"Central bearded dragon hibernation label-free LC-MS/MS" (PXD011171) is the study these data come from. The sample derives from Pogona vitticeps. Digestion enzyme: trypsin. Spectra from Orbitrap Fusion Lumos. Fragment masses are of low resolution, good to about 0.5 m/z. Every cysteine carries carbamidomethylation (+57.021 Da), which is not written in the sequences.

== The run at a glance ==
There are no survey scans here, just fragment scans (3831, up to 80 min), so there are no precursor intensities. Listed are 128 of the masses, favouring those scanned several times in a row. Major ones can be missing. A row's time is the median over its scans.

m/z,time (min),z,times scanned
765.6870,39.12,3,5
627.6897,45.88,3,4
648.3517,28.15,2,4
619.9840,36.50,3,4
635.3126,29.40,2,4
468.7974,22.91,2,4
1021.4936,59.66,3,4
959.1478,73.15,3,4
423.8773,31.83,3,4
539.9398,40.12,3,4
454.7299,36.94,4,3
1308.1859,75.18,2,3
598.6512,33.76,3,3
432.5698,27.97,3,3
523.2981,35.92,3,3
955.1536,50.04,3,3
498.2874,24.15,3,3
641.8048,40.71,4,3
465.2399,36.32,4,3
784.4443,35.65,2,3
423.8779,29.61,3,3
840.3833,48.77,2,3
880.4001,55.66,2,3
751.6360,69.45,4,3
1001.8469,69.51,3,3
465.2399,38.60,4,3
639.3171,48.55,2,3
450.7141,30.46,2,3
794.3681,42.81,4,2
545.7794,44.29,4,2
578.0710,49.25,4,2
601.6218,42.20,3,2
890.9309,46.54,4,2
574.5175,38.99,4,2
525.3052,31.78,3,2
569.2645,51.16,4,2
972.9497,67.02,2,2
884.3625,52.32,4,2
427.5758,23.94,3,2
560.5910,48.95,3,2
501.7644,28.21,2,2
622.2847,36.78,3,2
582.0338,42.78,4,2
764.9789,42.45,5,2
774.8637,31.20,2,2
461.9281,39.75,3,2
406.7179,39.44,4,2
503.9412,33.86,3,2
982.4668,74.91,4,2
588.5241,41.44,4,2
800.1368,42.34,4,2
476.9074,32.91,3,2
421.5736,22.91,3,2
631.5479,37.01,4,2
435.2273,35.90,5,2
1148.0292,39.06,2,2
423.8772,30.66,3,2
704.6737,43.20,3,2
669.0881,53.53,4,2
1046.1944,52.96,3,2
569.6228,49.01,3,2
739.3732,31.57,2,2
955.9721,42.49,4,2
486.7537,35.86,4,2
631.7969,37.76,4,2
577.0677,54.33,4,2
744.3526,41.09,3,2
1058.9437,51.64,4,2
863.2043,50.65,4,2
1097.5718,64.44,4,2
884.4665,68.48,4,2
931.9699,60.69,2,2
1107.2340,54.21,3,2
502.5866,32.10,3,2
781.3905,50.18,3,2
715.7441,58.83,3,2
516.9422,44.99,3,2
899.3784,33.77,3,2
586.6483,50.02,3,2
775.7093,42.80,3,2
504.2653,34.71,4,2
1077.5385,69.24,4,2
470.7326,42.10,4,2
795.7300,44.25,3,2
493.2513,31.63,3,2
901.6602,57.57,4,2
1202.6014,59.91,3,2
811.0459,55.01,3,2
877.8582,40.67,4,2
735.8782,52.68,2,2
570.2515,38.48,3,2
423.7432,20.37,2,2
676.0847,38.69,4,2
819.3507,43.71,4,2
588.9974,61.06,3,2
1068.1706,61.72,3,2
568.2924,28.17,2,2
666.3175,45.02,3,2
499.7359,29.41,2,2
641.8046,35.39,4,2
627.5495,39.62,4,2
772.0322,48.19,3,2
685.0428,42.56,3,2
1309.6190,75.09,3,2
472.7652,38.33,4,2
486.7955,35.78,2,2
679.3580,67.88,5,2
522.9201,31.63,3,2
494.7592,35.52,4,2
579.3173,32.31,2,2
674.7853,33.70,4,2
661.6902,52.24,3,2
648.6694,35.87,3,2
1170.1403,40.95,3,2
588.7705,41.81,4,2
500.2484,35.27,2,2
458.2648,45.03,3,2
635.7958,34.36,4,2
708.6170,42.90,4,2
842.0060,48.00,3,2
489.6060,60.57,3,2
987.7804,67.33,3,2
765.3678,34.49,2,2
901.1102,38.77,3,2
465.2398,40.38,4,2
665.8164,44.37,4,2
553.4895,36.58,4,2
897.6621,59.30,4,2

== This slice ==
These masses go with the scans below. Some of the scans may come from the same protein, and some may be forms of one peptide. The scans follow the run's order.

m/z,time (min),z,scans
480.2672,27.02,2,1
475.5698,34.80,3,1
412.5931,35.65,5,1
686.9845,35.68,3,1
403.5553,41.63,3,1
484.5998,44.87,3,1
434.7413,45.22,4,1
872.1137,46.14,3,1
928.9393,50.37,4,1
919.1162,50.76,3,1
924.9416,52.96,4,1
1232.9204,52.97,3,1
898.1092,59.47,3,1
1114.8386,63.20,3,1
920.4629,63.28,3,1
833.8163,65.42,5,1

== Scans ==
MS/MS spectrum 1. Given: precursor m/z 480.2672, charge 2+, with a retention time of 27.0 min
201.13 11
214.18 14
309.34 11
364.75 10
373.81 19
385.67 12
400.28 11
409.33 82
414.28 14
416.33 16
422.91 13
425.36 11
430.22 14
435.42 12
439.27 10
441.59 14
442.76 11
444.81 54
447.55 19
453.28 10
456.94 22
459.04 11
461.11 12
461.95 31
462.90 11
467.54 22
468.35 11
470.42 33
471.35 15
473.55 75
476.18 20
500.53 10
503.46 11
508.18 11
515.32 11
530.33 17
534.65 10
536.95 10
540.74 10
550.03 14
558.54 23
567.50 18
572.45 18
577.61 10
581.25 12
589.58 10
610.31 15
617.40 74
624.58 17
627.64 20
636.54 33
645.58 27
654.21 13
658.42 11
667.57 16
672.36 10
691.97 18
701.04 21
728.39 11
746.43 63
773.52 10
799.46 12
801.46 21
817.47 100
Labelled peaks:
y3	416.33
y4	530.33
y5	617.40
y6	746.43
y7	817.47
y7++	409.33
y8++	444.81
b3	214.18
b5	430.22
Best match: AAAESNLKR (confident, 99%)

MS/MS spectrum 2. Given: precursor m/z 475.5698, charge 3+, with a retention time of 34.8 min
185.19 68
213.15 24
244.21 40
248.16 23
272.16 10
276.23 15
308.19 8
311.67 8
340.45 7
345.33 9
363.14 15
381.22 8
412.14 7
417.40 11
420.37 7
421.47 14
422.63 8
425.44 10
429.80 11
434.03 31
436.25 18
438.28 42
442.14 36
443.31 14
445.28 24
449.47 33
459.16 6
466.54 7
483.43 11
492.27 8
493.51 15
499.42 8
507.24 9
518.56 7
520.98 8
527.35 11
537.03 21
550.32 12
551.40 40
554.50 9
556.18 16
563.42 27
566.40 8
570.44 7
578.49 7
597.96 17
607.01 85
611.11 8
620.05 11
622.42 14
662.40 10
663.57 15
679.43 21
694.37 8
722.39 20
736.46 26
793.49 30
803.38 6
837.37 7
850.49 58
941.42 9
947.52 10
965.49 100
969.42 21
Labelled peaks:
y2	244.21
y3	381.22
y4	438.28
y5	551.40
y5++	276.23
y6	622.42
y6++	311.67
y7	679.43
y7++	340.45
y8	736.46
y9	793.49
y10	850.49
y11	965.49
y11++	483.43
y12++	563.42
y13++	607.01
y14++	663.57
b2	213.15
b7++	345.33
b9	803.38
y4-H2O	420.37
y7-NH3	662.40
y11-H2O	947.52
y13-H2O++	597.96
a2	185.19
a3	272.16
Best match: VISCDGGGGALGHPK (confident, 99%)

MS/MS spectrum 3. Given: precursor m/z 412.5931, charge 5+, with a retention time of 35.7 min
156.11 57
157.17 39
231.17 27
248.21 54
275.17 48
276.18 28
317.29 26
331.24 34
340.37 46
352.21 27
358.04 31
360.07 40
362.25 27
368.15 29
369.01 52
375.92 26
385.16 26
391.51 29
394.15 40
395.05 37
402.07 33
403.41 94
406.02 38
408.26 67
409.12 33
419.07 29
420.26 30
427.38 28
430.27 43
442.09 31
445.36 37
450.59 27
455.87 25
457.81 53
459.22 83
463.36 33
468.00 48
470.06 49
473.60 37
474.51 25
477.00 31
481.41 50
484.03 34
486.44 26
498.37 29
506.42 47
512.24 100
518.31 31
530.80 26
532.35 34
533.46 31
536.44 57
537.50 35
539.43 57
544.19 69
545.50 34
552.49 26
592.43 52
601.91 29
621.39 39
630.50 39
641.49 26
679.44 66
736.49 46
Labelled peaks:
y1	156.11
y3	430.27
y8++	545.50
y9++	601.91
y10++	630.50
b4 or b8-H2O++	420.26
Best match: TGTCGYCGLQFKQKHHH (confident, 99%)

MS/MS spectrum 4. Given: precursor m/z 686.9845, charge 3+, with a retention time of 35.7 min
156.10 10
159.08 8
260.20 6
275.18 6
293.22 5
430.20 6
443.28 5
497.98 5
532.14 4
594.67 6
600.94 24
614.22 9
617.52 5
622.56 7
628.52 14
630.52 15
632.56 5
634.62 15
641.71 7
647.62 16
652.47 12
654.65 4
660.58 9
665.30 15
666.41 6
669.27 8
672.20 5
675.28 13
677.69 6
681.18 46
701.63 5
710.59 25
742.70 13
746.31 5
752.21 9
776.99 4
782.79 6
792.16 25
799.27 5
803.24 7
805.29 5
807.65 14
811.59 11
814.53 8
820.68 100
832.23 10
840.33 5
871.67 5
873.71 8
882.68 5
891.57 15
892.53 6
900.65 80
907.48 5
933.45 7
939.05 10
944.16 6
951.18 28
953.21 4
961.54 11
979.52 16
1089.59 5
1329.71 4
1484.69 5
The same neutral mass as scan 3, in a different charge state and at about the same time. Recurring here: that scan's y1, y3 and y10++.
Labelled peaks:
y1	156.10
y2	293.22
y3	430.20
y6	814.53
y7	961.54
y8	1089.59
y10++	630.52
y11++	710.59
y12++	792.16
y13++	820.68
y14++	900.65
y14+++	600.94
y15++	951.18
y15+++	634.62
y16++	979.52
b2	159.08
b3	260.20
y2-H2O	275.18
y5-NH3	669.27
y15-H2O+++	628.52
b11-H2O++	614.22
b13-NH3	1484.69
b13-H2O++ or b13-NH3++	742.70
p-H2O+++	681.18
Best match: TGTCGYCGLQFKQKHHH (confident, 99%)

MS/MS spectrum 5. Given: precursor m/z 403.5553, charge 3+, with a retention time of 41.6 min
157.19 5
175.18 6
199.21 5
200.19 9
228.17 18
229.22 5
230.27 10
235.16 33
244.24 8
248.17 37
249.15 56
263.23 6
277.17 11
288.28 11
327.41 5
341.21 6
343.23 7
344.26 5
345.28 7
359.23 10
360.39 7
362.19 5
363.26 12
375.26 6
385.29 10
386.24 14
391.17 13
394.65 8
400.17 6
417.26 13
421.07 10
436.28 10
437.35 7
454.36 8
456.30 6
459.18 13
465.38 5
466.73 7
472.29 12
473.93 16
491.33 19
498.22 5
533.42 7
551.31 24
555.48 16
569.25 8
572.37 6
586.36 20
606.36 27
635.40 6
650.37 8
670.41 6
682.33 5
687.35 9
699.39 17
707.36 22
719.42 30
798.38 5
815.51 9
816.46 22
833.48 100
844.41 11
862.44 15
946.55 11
Labelled peaks:
y2	248.17
y3	363.26
y4	491.33
y5	606.36
y6	719.42
y7	833.48
y7++	417.26
y8	946.55
y8++	473.93
y9++	555.48
b2	263.23
y2-H2O	230.27
y3-H2O	345.28
y7-H2O	815.51
y7-NH3	816.46
b5-NH3	586.36
a2	235.16
b4-H2O or b8-H2O++	472.29
Best match: VYINLDKDTK (confident, 99%)

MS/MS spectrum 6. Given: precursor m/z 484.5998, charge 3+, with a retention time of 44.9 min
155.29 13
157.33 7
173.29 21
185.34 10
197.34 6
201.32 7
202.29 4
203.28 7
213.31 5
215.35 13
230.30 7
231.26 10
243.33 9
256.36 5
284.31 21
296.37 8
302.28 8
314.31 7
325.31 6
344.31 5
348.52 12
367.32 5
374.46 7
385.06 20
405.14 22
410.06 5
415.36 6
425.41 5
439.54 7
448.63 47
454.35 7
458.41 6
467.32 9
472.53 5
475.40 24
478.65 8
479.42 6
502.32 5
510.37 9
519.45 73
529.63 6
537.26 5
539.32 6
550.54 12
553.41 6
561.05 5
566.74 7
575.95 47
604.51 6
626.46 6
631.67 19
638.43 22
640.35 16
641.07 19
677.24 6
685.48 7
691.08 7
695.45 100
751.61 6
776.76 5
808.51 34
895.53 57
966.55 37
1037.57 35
Labelled peaks:
y4	475.40
y5	638.43
y6	695.45
y6++	348.52
y7	808.51
y7++	405.14
y8	895.53
y8++	448.63
y9	966.55
y10	1037.57
y10++	519.45
y11++	575.95
y12++	640.35
y13++	691.08
b2	173.29
b3	302.28
b4	415.36
y10-H2O++	510.37
b6-H2O	539.32
p-H2O+++	478.65
Best match: ATELAASLGYTKAR (confident, 99%)

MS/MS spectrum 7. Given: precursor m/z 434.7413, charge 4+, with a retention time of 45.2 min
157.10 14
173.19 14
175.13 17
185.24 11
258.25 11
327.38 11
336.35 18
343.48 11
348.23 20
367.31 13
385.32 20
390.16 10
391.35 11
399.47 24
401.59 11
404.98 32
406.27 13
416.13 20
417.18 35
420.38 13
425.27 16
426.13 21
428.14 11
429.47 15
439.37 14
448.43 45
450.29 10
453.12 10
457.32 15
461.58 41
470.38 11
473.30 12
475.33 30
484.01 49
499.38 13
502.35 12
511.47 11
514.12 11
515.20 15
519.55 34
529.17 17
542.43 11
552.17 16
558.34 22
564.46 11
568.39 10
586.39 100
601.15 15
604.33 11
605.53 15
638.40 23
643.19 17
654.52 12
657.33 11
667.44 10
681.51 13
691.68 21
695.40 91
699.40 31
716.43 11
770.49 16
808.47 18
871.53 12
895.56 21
Relative to scan 6, this peptide measures about 284.16 Da heavier. Shared peaks include scan 6's y4, y5, y6, y7, y7++, y8, y8++ and y10++. Moved by the same mass: that scan's b3 to 586.39 (b6 here), b4 to 699.40 (b7 here).
Labelled peaks:
y1	175.13
y4	475.33
y5	638.40
y6	695.40
y7	808.47
y7++	404.98
y8	895.56
y8++	448.43
y9++	484.01
y10++	519.55
b6	586.39
b7	699.40
b8	770.49
y1-H2O	157.10
a6	558.34
b5 or y4-H2O	457.32
Best match: GARATELAASLGYTKAR (confident, 99%)

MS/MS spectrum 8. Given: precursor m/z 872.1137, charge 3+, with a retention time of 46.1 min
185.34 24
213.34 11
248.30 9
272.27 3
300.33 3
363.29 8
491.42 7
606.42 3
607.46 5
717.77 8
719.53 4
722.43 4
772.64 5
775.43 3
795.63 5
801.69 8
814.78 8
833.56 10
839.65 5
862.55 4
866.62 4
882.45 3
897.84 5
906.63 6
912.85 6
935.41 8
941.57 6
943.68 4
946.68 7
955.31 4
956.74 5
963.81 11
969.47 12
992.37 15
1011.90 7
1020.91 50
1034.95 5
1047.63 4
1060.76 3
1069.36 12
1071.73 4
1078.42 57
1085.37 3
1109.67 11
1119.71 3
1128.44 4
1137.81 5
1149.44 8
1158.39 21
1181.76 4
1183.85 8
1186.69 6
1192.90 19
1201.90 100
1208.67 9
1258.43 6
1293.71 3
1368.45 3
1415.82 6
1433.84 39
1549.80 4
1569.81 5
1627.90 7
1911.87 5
Relative to scan 2, this peptide measures about 1189.63 Da heavier. The peaks in common include that scan's b2. Moved by the same mass, divided by the ion's charge: scan 2's y2 to 1433.84 (y12 here), y4 to 1627.90 (y14 here), y6++ to 906.63 (y16++ here), y7++ to 935.41 (y17++ here), y11++ to 1078.42 (y21++ here).
Labelled peaks:
y2	248.30
y3	363.29
y4	491.42
y5	606.42
y6	719.53
y7	833.56
y8	946.68
y9	1109.67
y10	1208.67
y12	1433.84
y12++	717.77
y14	1627.90
y14++	814.78
y16++	906.63
y17++	935.41
y18++	963.81
y19++	992.37
y20++	1020.91
y21++	1078.42
y22++	1158.39
y23++	1201.90
y23+++	801.69
y24++	1258.43
b2	213.34
b3	300.33
b13	1181.76
b23++	1183.85
y21-H2O++	1069.36
y23-H2O++	1192.90
b11-H2O	969.47
a2	185.34
a3	272.27
a9	775.43
Best match: VISCDGGGGALGHPKVYINLDKDTK (confident, 99%)

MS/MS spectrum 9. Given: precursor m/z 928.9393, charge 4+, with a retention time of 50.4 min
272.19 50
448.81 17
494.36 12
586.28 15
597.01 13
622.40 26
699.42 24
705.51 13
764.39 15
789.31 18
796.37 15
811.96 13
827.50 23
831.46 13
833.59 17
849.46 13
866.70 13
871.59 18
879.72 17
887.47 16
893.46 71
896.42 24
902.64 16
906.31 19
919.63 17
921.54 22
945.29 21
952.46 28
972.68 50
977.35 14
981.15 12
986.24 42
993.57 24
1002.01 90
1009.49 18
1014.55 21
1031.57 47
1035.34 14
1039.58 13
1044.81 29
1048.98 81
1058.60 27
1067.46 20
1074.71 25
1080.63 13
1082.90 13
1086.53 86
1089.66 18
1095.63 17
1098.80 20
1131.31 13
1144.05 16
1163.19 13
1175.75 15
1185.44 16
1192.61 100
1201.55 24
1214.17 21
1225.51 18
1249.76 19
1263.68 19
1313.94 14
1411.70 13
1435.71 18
Labelled peaks:
y2	272.19
y7	796.37
y8	893.46
y10	1095.63
y11	1192.61
y11++	597.01
y12	1263.68
b5	586.28
b7	827.50
b8++	494.36
b9	1086.53
b12	1411.70
b16++	887.47
b21++	1144.05
b22++	1225.51
a9	1058.60
b6 or y6	699.42
Best match: NRSEVIQCVPLDTGGM[Oxidation]EAGQQYAPTTPPNTPDPR (fairly confident, 90%)

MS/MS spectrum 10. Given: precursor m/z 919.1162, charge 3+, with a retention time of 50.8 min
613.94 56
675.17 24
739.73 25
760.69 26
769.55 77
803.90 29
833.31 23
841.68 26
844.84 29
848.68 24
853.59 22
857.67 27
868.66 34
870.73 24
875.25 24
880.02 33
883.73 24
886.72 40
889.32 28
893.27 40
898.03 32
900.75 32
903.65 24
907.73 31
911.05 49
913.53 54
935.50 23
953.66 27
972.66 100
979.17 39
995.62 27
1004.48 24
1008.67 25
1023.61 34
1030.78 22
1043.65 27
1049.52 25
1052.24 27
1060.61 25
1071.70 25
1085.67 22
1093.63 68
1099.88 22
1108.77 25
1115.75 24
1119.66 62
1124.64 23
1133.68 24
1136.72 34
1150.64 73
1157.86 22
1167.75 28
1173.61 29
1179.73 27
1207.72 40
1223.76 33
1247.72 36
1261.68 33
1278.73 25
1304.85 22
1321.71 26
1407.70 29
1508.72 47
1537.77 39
Labelled peaks:
y6	769.55
y7	868.66
y9	1093.63
y10	1150.64
y11	1278.73
y12	1407.70
y13	1508.72
y17++	1023.61
y20++	1157.86
b8	857.67
b9	972.66
b10	1119.66
b11	1247.72
b12++	675.17
b13++	739.73
b22++	1223.76
p-H2O+++	913.53
Best match: SRVVGNPFDFKTEQGPQVDESQYK (confident, 99%)

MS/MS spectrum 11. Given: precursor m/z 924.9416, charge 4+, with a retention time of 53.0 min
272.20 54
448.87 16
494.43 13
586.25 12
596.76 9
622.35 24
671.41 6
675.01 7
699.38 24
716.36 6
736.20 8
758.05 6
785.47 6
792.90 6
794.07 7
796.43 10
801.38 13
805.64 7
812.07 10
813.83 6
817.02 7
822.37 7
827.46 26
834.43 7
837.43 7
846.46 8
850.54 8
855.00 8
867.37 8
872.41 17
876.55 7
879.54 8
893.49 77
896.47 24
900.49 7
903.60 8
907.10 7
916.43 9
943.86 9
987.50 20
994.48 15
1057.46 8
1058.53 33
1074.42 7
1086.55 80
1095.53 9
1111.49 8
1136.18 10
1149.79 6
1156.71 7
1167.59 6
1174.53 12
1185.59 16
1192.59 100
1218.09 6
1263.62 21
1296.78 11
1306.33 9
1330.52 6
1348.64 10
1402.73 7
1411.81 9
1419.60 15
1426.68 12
Against scan 9, this peptide measures about 15.99 Da lighter. The peaks in common include that scan's b12, y2, y7, y8, y10, y11, y11++ and y12. Shifted by that mass, divided by the ion's charge: that scan's b16++ to 879.54, b21++ to 1136.18.
Labelled peaks:
y2	272.20
y7	796.43
y8	893.49
y9	994.48
y10	1095.53
y11	1192.59
y11++	596.76
y12	1263.62
y13	1426.68
y25++	1306.33
b5	586.25
b7	827.46
b8	987.50
b8++	494.43
b9	1086.55
b11	1296.78
b12	1411.81
b14++	785.47
b15++	813.83
b16++	879.54
b17++	943.86
b21++	1136.18
b26++	1402.73
y11-H2O	1174.53
a6	671.41
a9	1058.53
y6 or b6	699.38
Best match: NRSEVIQCVPLDTGGMEAGQQYAPTTPPNTPDPR (confident, 99%)

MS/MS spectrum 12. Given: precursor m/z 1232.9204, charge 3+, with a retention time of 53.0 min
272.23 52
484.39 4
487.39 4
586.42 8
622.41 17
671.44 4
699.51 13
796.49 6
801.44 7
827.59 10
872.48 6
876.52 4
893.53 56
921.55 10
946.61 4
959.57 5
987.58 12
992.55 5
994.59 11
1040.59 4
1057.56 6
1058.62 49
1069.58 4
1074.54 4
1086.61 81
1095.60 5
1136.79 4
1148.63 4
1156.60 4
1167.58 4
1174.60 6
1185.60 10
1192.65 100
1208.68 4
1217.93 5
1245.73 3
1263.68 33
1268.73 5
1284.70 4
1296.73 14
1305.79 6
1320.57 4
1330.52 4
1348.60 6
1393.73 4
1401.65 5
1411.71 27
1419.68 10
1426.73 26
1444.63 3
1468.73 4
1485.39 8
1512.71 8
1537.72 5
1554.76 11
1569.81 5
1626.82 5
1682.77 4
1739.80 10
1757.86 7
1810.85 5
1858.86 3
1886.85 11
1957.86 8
The same neutral mass as scan 11, at another charge and at about the same time. Recurring here: that scan's y2, y7, y8, y9, y10, y11, y12 and y13.
Labelled peaks:
y2	272.23
y4	484.39
y7	796.49
y8	893.53
y9	994.59
y10	1095.60
y11	1192.65
y12	1263.68
y13	1426.73
y14	1554.76
y15	1682.77
y16	1739.80
y17	1810.85
b4	487.39
b5	586.42
b7	827.59
b8	987.58
b9	1086.61
b11	1296.73
b12	1411.71
b13	1512.71
b14	1569.81
b15	1626.82
b16	1757.86
b17	1886.85
b18	1957.86
y8-NH3	876.52
y11-H2O	1174.60
y12-H2O	1245.73
y14-NH3	1537.72
b9-NH3	1069.58
b22-H2O++	1208.68
a6	671.44
a8	959.57
a9	1058.62
a11	1268.73
b6 or y6	699.51
Best match: NRSEVIQCVPLDTGGMEAGQQYAPTTPPNTPDPR (confident, 99%)

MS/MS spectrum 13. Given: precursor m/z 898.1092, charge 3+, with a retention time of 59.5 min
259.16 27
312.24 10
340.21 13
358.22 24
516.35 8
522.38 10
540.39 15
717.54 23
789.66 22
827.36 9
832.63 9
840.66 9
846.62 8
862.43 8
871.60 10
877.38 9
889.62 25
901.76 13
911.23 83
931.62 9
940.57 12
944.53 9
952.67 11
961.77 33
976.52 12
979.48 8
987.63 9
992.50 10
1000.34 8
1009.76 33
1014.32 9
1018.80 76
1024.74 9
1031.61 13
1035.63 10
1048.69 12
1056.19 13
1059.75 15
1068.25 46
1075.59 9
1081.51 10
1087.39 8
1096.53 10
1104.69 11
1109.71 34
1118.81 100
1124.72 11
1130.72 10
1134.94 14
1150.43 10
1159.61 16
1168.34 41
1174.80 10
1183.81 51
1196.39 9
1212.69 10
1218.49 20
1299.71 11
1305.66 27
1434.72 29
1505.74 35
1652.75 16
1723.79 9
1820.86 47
Labelled peaks:
y5	717.54
y7	889.62
y10	1218.49
y11	1305.66
y12	1434.72
y13	1505.74
y14	1652.75
y14++	827.36
y15	1723.79
y15++	862.43
y16	1820.86
y16++	911.23
y17++	961.77
y18++	1018.80
y19++	1068.25
y20++	1118.81
y21++	1168.34
b2	259.16
b3	358.22
y17-H2O++	952.67
y18-H2O++	1009.76
y20-H2O++	1109.71
b3-H2O	340.21
b5-H2O	540.39
b19-H2O++	979.48
Best match: EEVVTVNTPAFAESVTEGDVRWEK (confident, 99%)

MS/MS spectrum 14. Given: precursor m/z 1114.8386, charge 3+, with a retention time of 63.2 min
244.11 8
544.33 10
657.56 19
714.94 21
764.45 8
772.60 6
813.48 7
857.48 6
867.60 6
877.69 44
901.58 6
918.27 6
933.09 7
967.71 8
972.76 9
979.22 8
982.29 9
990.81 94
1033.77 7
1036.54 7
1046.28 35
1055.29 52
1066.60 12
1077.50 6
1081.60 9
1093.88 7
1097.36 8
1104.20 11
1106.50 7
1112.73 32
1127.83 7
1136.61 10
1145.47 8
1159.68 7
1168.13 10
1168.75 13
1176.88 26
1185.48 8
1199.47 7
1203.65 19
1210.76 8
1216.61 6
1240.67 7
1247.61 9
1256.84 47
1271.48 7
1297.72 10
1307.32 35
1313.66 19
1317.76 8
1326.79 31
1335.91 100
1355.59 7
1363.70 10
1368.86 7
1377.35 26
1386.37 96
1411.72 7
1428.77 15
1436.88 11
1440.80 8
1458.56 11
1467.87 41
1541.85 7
Labelled peaks:
y4	544.33
y7	857.48
y9	1127.83
y10	1313.66
y10++	657.56
y11	1428.77
y11++	714.94
y12++	772.60
y14++	877.69
y16++	990.81
y17++	1055.29
y18++	1112.73
y19++	1176.88
y20++	1256.84
y21++	1307.32
y23++	1386.37
y24++	1467.87
b12	1363.70
y11-NH3	1411.72
y15-H2O++	933.09
y20-H2O++	1247.61
y23-H2O++	1377.35
b3-H2O	244.11
b8-H2O	813.48
b23-H2O++ or y22-H2O++	1326.79
y22++ or b23++	1335.91
Best match: SSSFYTGTCQDEPEPLDDWNRIAELQQR (confident, 99%)

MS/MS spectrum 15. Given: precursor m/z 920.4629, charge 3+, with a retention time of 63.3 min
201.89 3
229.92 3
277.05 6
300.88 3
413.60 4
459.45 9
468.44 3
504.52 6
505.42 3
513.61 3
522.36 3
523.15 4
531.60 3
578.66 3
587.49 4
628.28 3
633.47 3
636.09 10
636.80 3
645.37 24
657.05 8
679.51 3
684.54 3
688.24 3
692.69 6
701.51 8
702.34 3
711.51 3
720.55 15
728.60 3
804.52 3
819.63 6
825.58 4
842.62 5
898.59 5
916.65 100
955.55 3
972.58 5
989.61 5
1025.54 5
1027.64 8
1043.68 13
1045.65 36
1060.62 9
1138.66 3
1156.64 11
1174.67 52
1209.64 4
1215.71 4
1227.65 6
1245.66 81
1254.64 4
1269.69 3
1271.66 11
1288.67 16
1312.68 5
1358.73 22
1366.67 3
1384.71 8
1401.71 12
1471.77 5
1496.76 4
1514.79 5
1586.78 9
Labelled peaks:
y4	504.52
y5	633.47
y6	720.55
y7	819.63
y8	916.65
y9	1045.65
y10	1174.67
y11	1245.66
y12	1358.73
y13	1471.77
y14	1586.78
b6	728.60
b7	842.62
b8	989.61
b9	1060.62
b10++	587.49
b11	1288.67
b12	1401.71
b12++	701.51
b13	1514.79
y8-H2O	898.59
y9-H2O	1027.64
y11-H2O	1227.65
b4-NH3	468.44
b6-NH3	711.51
b8-NH3	972.58
b9-NH3	1043.68
b11-NH3	1271.66
b11-H2O++	636.09
b12-NH3	1384.71
b10-NH3 or y10-H2O	1156.64
Best match: QKEVNENFAIDLIAEEPVSEVETR (confident, 99%)

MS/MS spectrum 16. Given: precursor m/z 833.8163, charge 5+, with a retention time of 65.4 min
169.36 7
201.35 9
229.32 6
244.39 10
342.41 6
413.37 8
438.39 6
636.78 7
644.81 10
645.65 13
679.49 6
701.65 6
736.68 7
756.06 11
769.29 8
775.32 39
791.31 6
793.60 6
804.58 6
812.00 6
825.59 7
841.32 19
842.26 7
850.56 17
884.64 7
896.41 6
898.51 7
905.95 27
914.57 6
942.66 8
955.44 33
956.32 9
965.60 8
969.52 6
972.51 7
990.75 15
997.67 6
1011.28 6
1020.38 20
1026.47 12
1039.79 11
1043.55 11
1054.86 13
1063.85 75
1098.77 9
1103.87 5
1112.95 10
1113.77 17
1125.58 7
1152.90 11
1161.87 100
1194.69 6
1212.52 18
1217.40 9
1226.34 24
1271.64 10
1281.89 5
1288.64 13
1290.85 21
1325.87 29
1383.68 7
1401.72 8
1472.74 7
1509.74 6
Relative to scan 15, this peptide measures about 1405.68 Da heavier. Recurring here: that scan's b11, b12 and b12++.
Labelled peaks:
y2	244.39
y4	438.39
y7	679.49
y10	850.56
y11	965.60
y12	1125.58
y13	1212.52
y14	1325.87
y18++	905.95
y19++	955.44
y20++	1020.38
y21++	1063.85
y22++	1112.95
y23++	1161.87
y24++	1226.34
y25++	1290.85
y26+++	884.64
b11	1288.64
b11++	644.81
b12	1401.72
b12++	701.65
y13-H2O	1194.69
y20-H2O++	1011.28
y23-H2O++	1152.90
y24-H2O++	1217.40
y25-H2O++	1281.89
b7-NH3	825.59
b8-NH3	972.51
b9-NH3	1043.55
b11-NH3	1271.64
b12-H2O	1383.68
a2	229.32
Best match: QKEVNENFAIDLIAEEPVSEVETRVISCDGGGGALGHPK (confident, 99%)

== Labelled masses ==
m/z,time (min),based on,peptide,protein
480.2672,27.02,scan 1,AAAESNLKR,ALDH2
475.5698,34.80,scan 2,VISCDGGGGALGHPK,NDUFS6
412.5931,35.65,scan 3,TGTCGYCGLQFKQKHHH,NDUFS6
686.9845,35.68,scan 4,TGTCGYCGLQFKQKHHH,NDUFS6
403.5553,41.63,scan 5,VYINLDKDTK,NDUFS6
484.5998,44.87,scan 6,ATELAASLGYTKAR,TSTD1
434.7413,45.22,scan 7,GARATELAASLGYTKAR,TSTD1
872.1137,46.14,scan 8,VISCDGGGGALGHPKVYINLDKDTK,NDUFS6
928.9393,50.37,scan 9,NRSEVIQCVPLDTGGM[Oxidation]EAGQQYAPTTPPNTPDPR,MYOZ2
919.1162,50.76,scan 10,SRVVGNPFDFKTEQGPQVDESQYK,ALDH2
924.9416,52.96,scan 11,NRSEVIQCVPLDTGGMEAGQQYAPTTPPNTPDPR,MYOZ2
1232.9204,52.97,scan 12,NRSEVIQCVPLDTGGMEAGQQYAPTTPPNTPDPR,MYOZ2
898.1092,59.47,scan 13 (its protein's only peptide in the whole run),EEVVTVNTPAFAESVTEGDVRWEK,DLST (rests on one peptide)
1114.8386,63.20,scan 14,SSSFYTGTCQDEPEPLDDWNRIAELQQR,NUMA1
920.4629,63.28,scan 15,QKEVNENFAIDLIAEEPVSEVETR,NDUFS6
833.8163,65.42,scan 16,QKEVNENFAIDLIAEEPVSEVETRVISCDGGGGALGHPK,NDUFS6

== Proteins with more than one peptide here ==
- Scans 1 and 10: 2 peptides of Aldehyde dehydrogenase, mitochondrial (ALDH2, A0ABM5F359). These scans cover residues 277-285 and 349-372 of its 521 residues.
- Scans 2, 3, 4, 5, 8, 15 and 16: 6 peptides of NADH dehydrogenase [ubiquinone] iron-sulfur protein 6, mitochondrial (NDUFS6, A0A6J0TWA4). These scans cover residues 68-133 of its 133 residues.
- Scans 6 and 7: 2 peptides of Thiosulfate:glutathione sulfurtransferase (TSTD1, A0ABM5F3E9). These scans cover residues 118-134 of its 149 residues.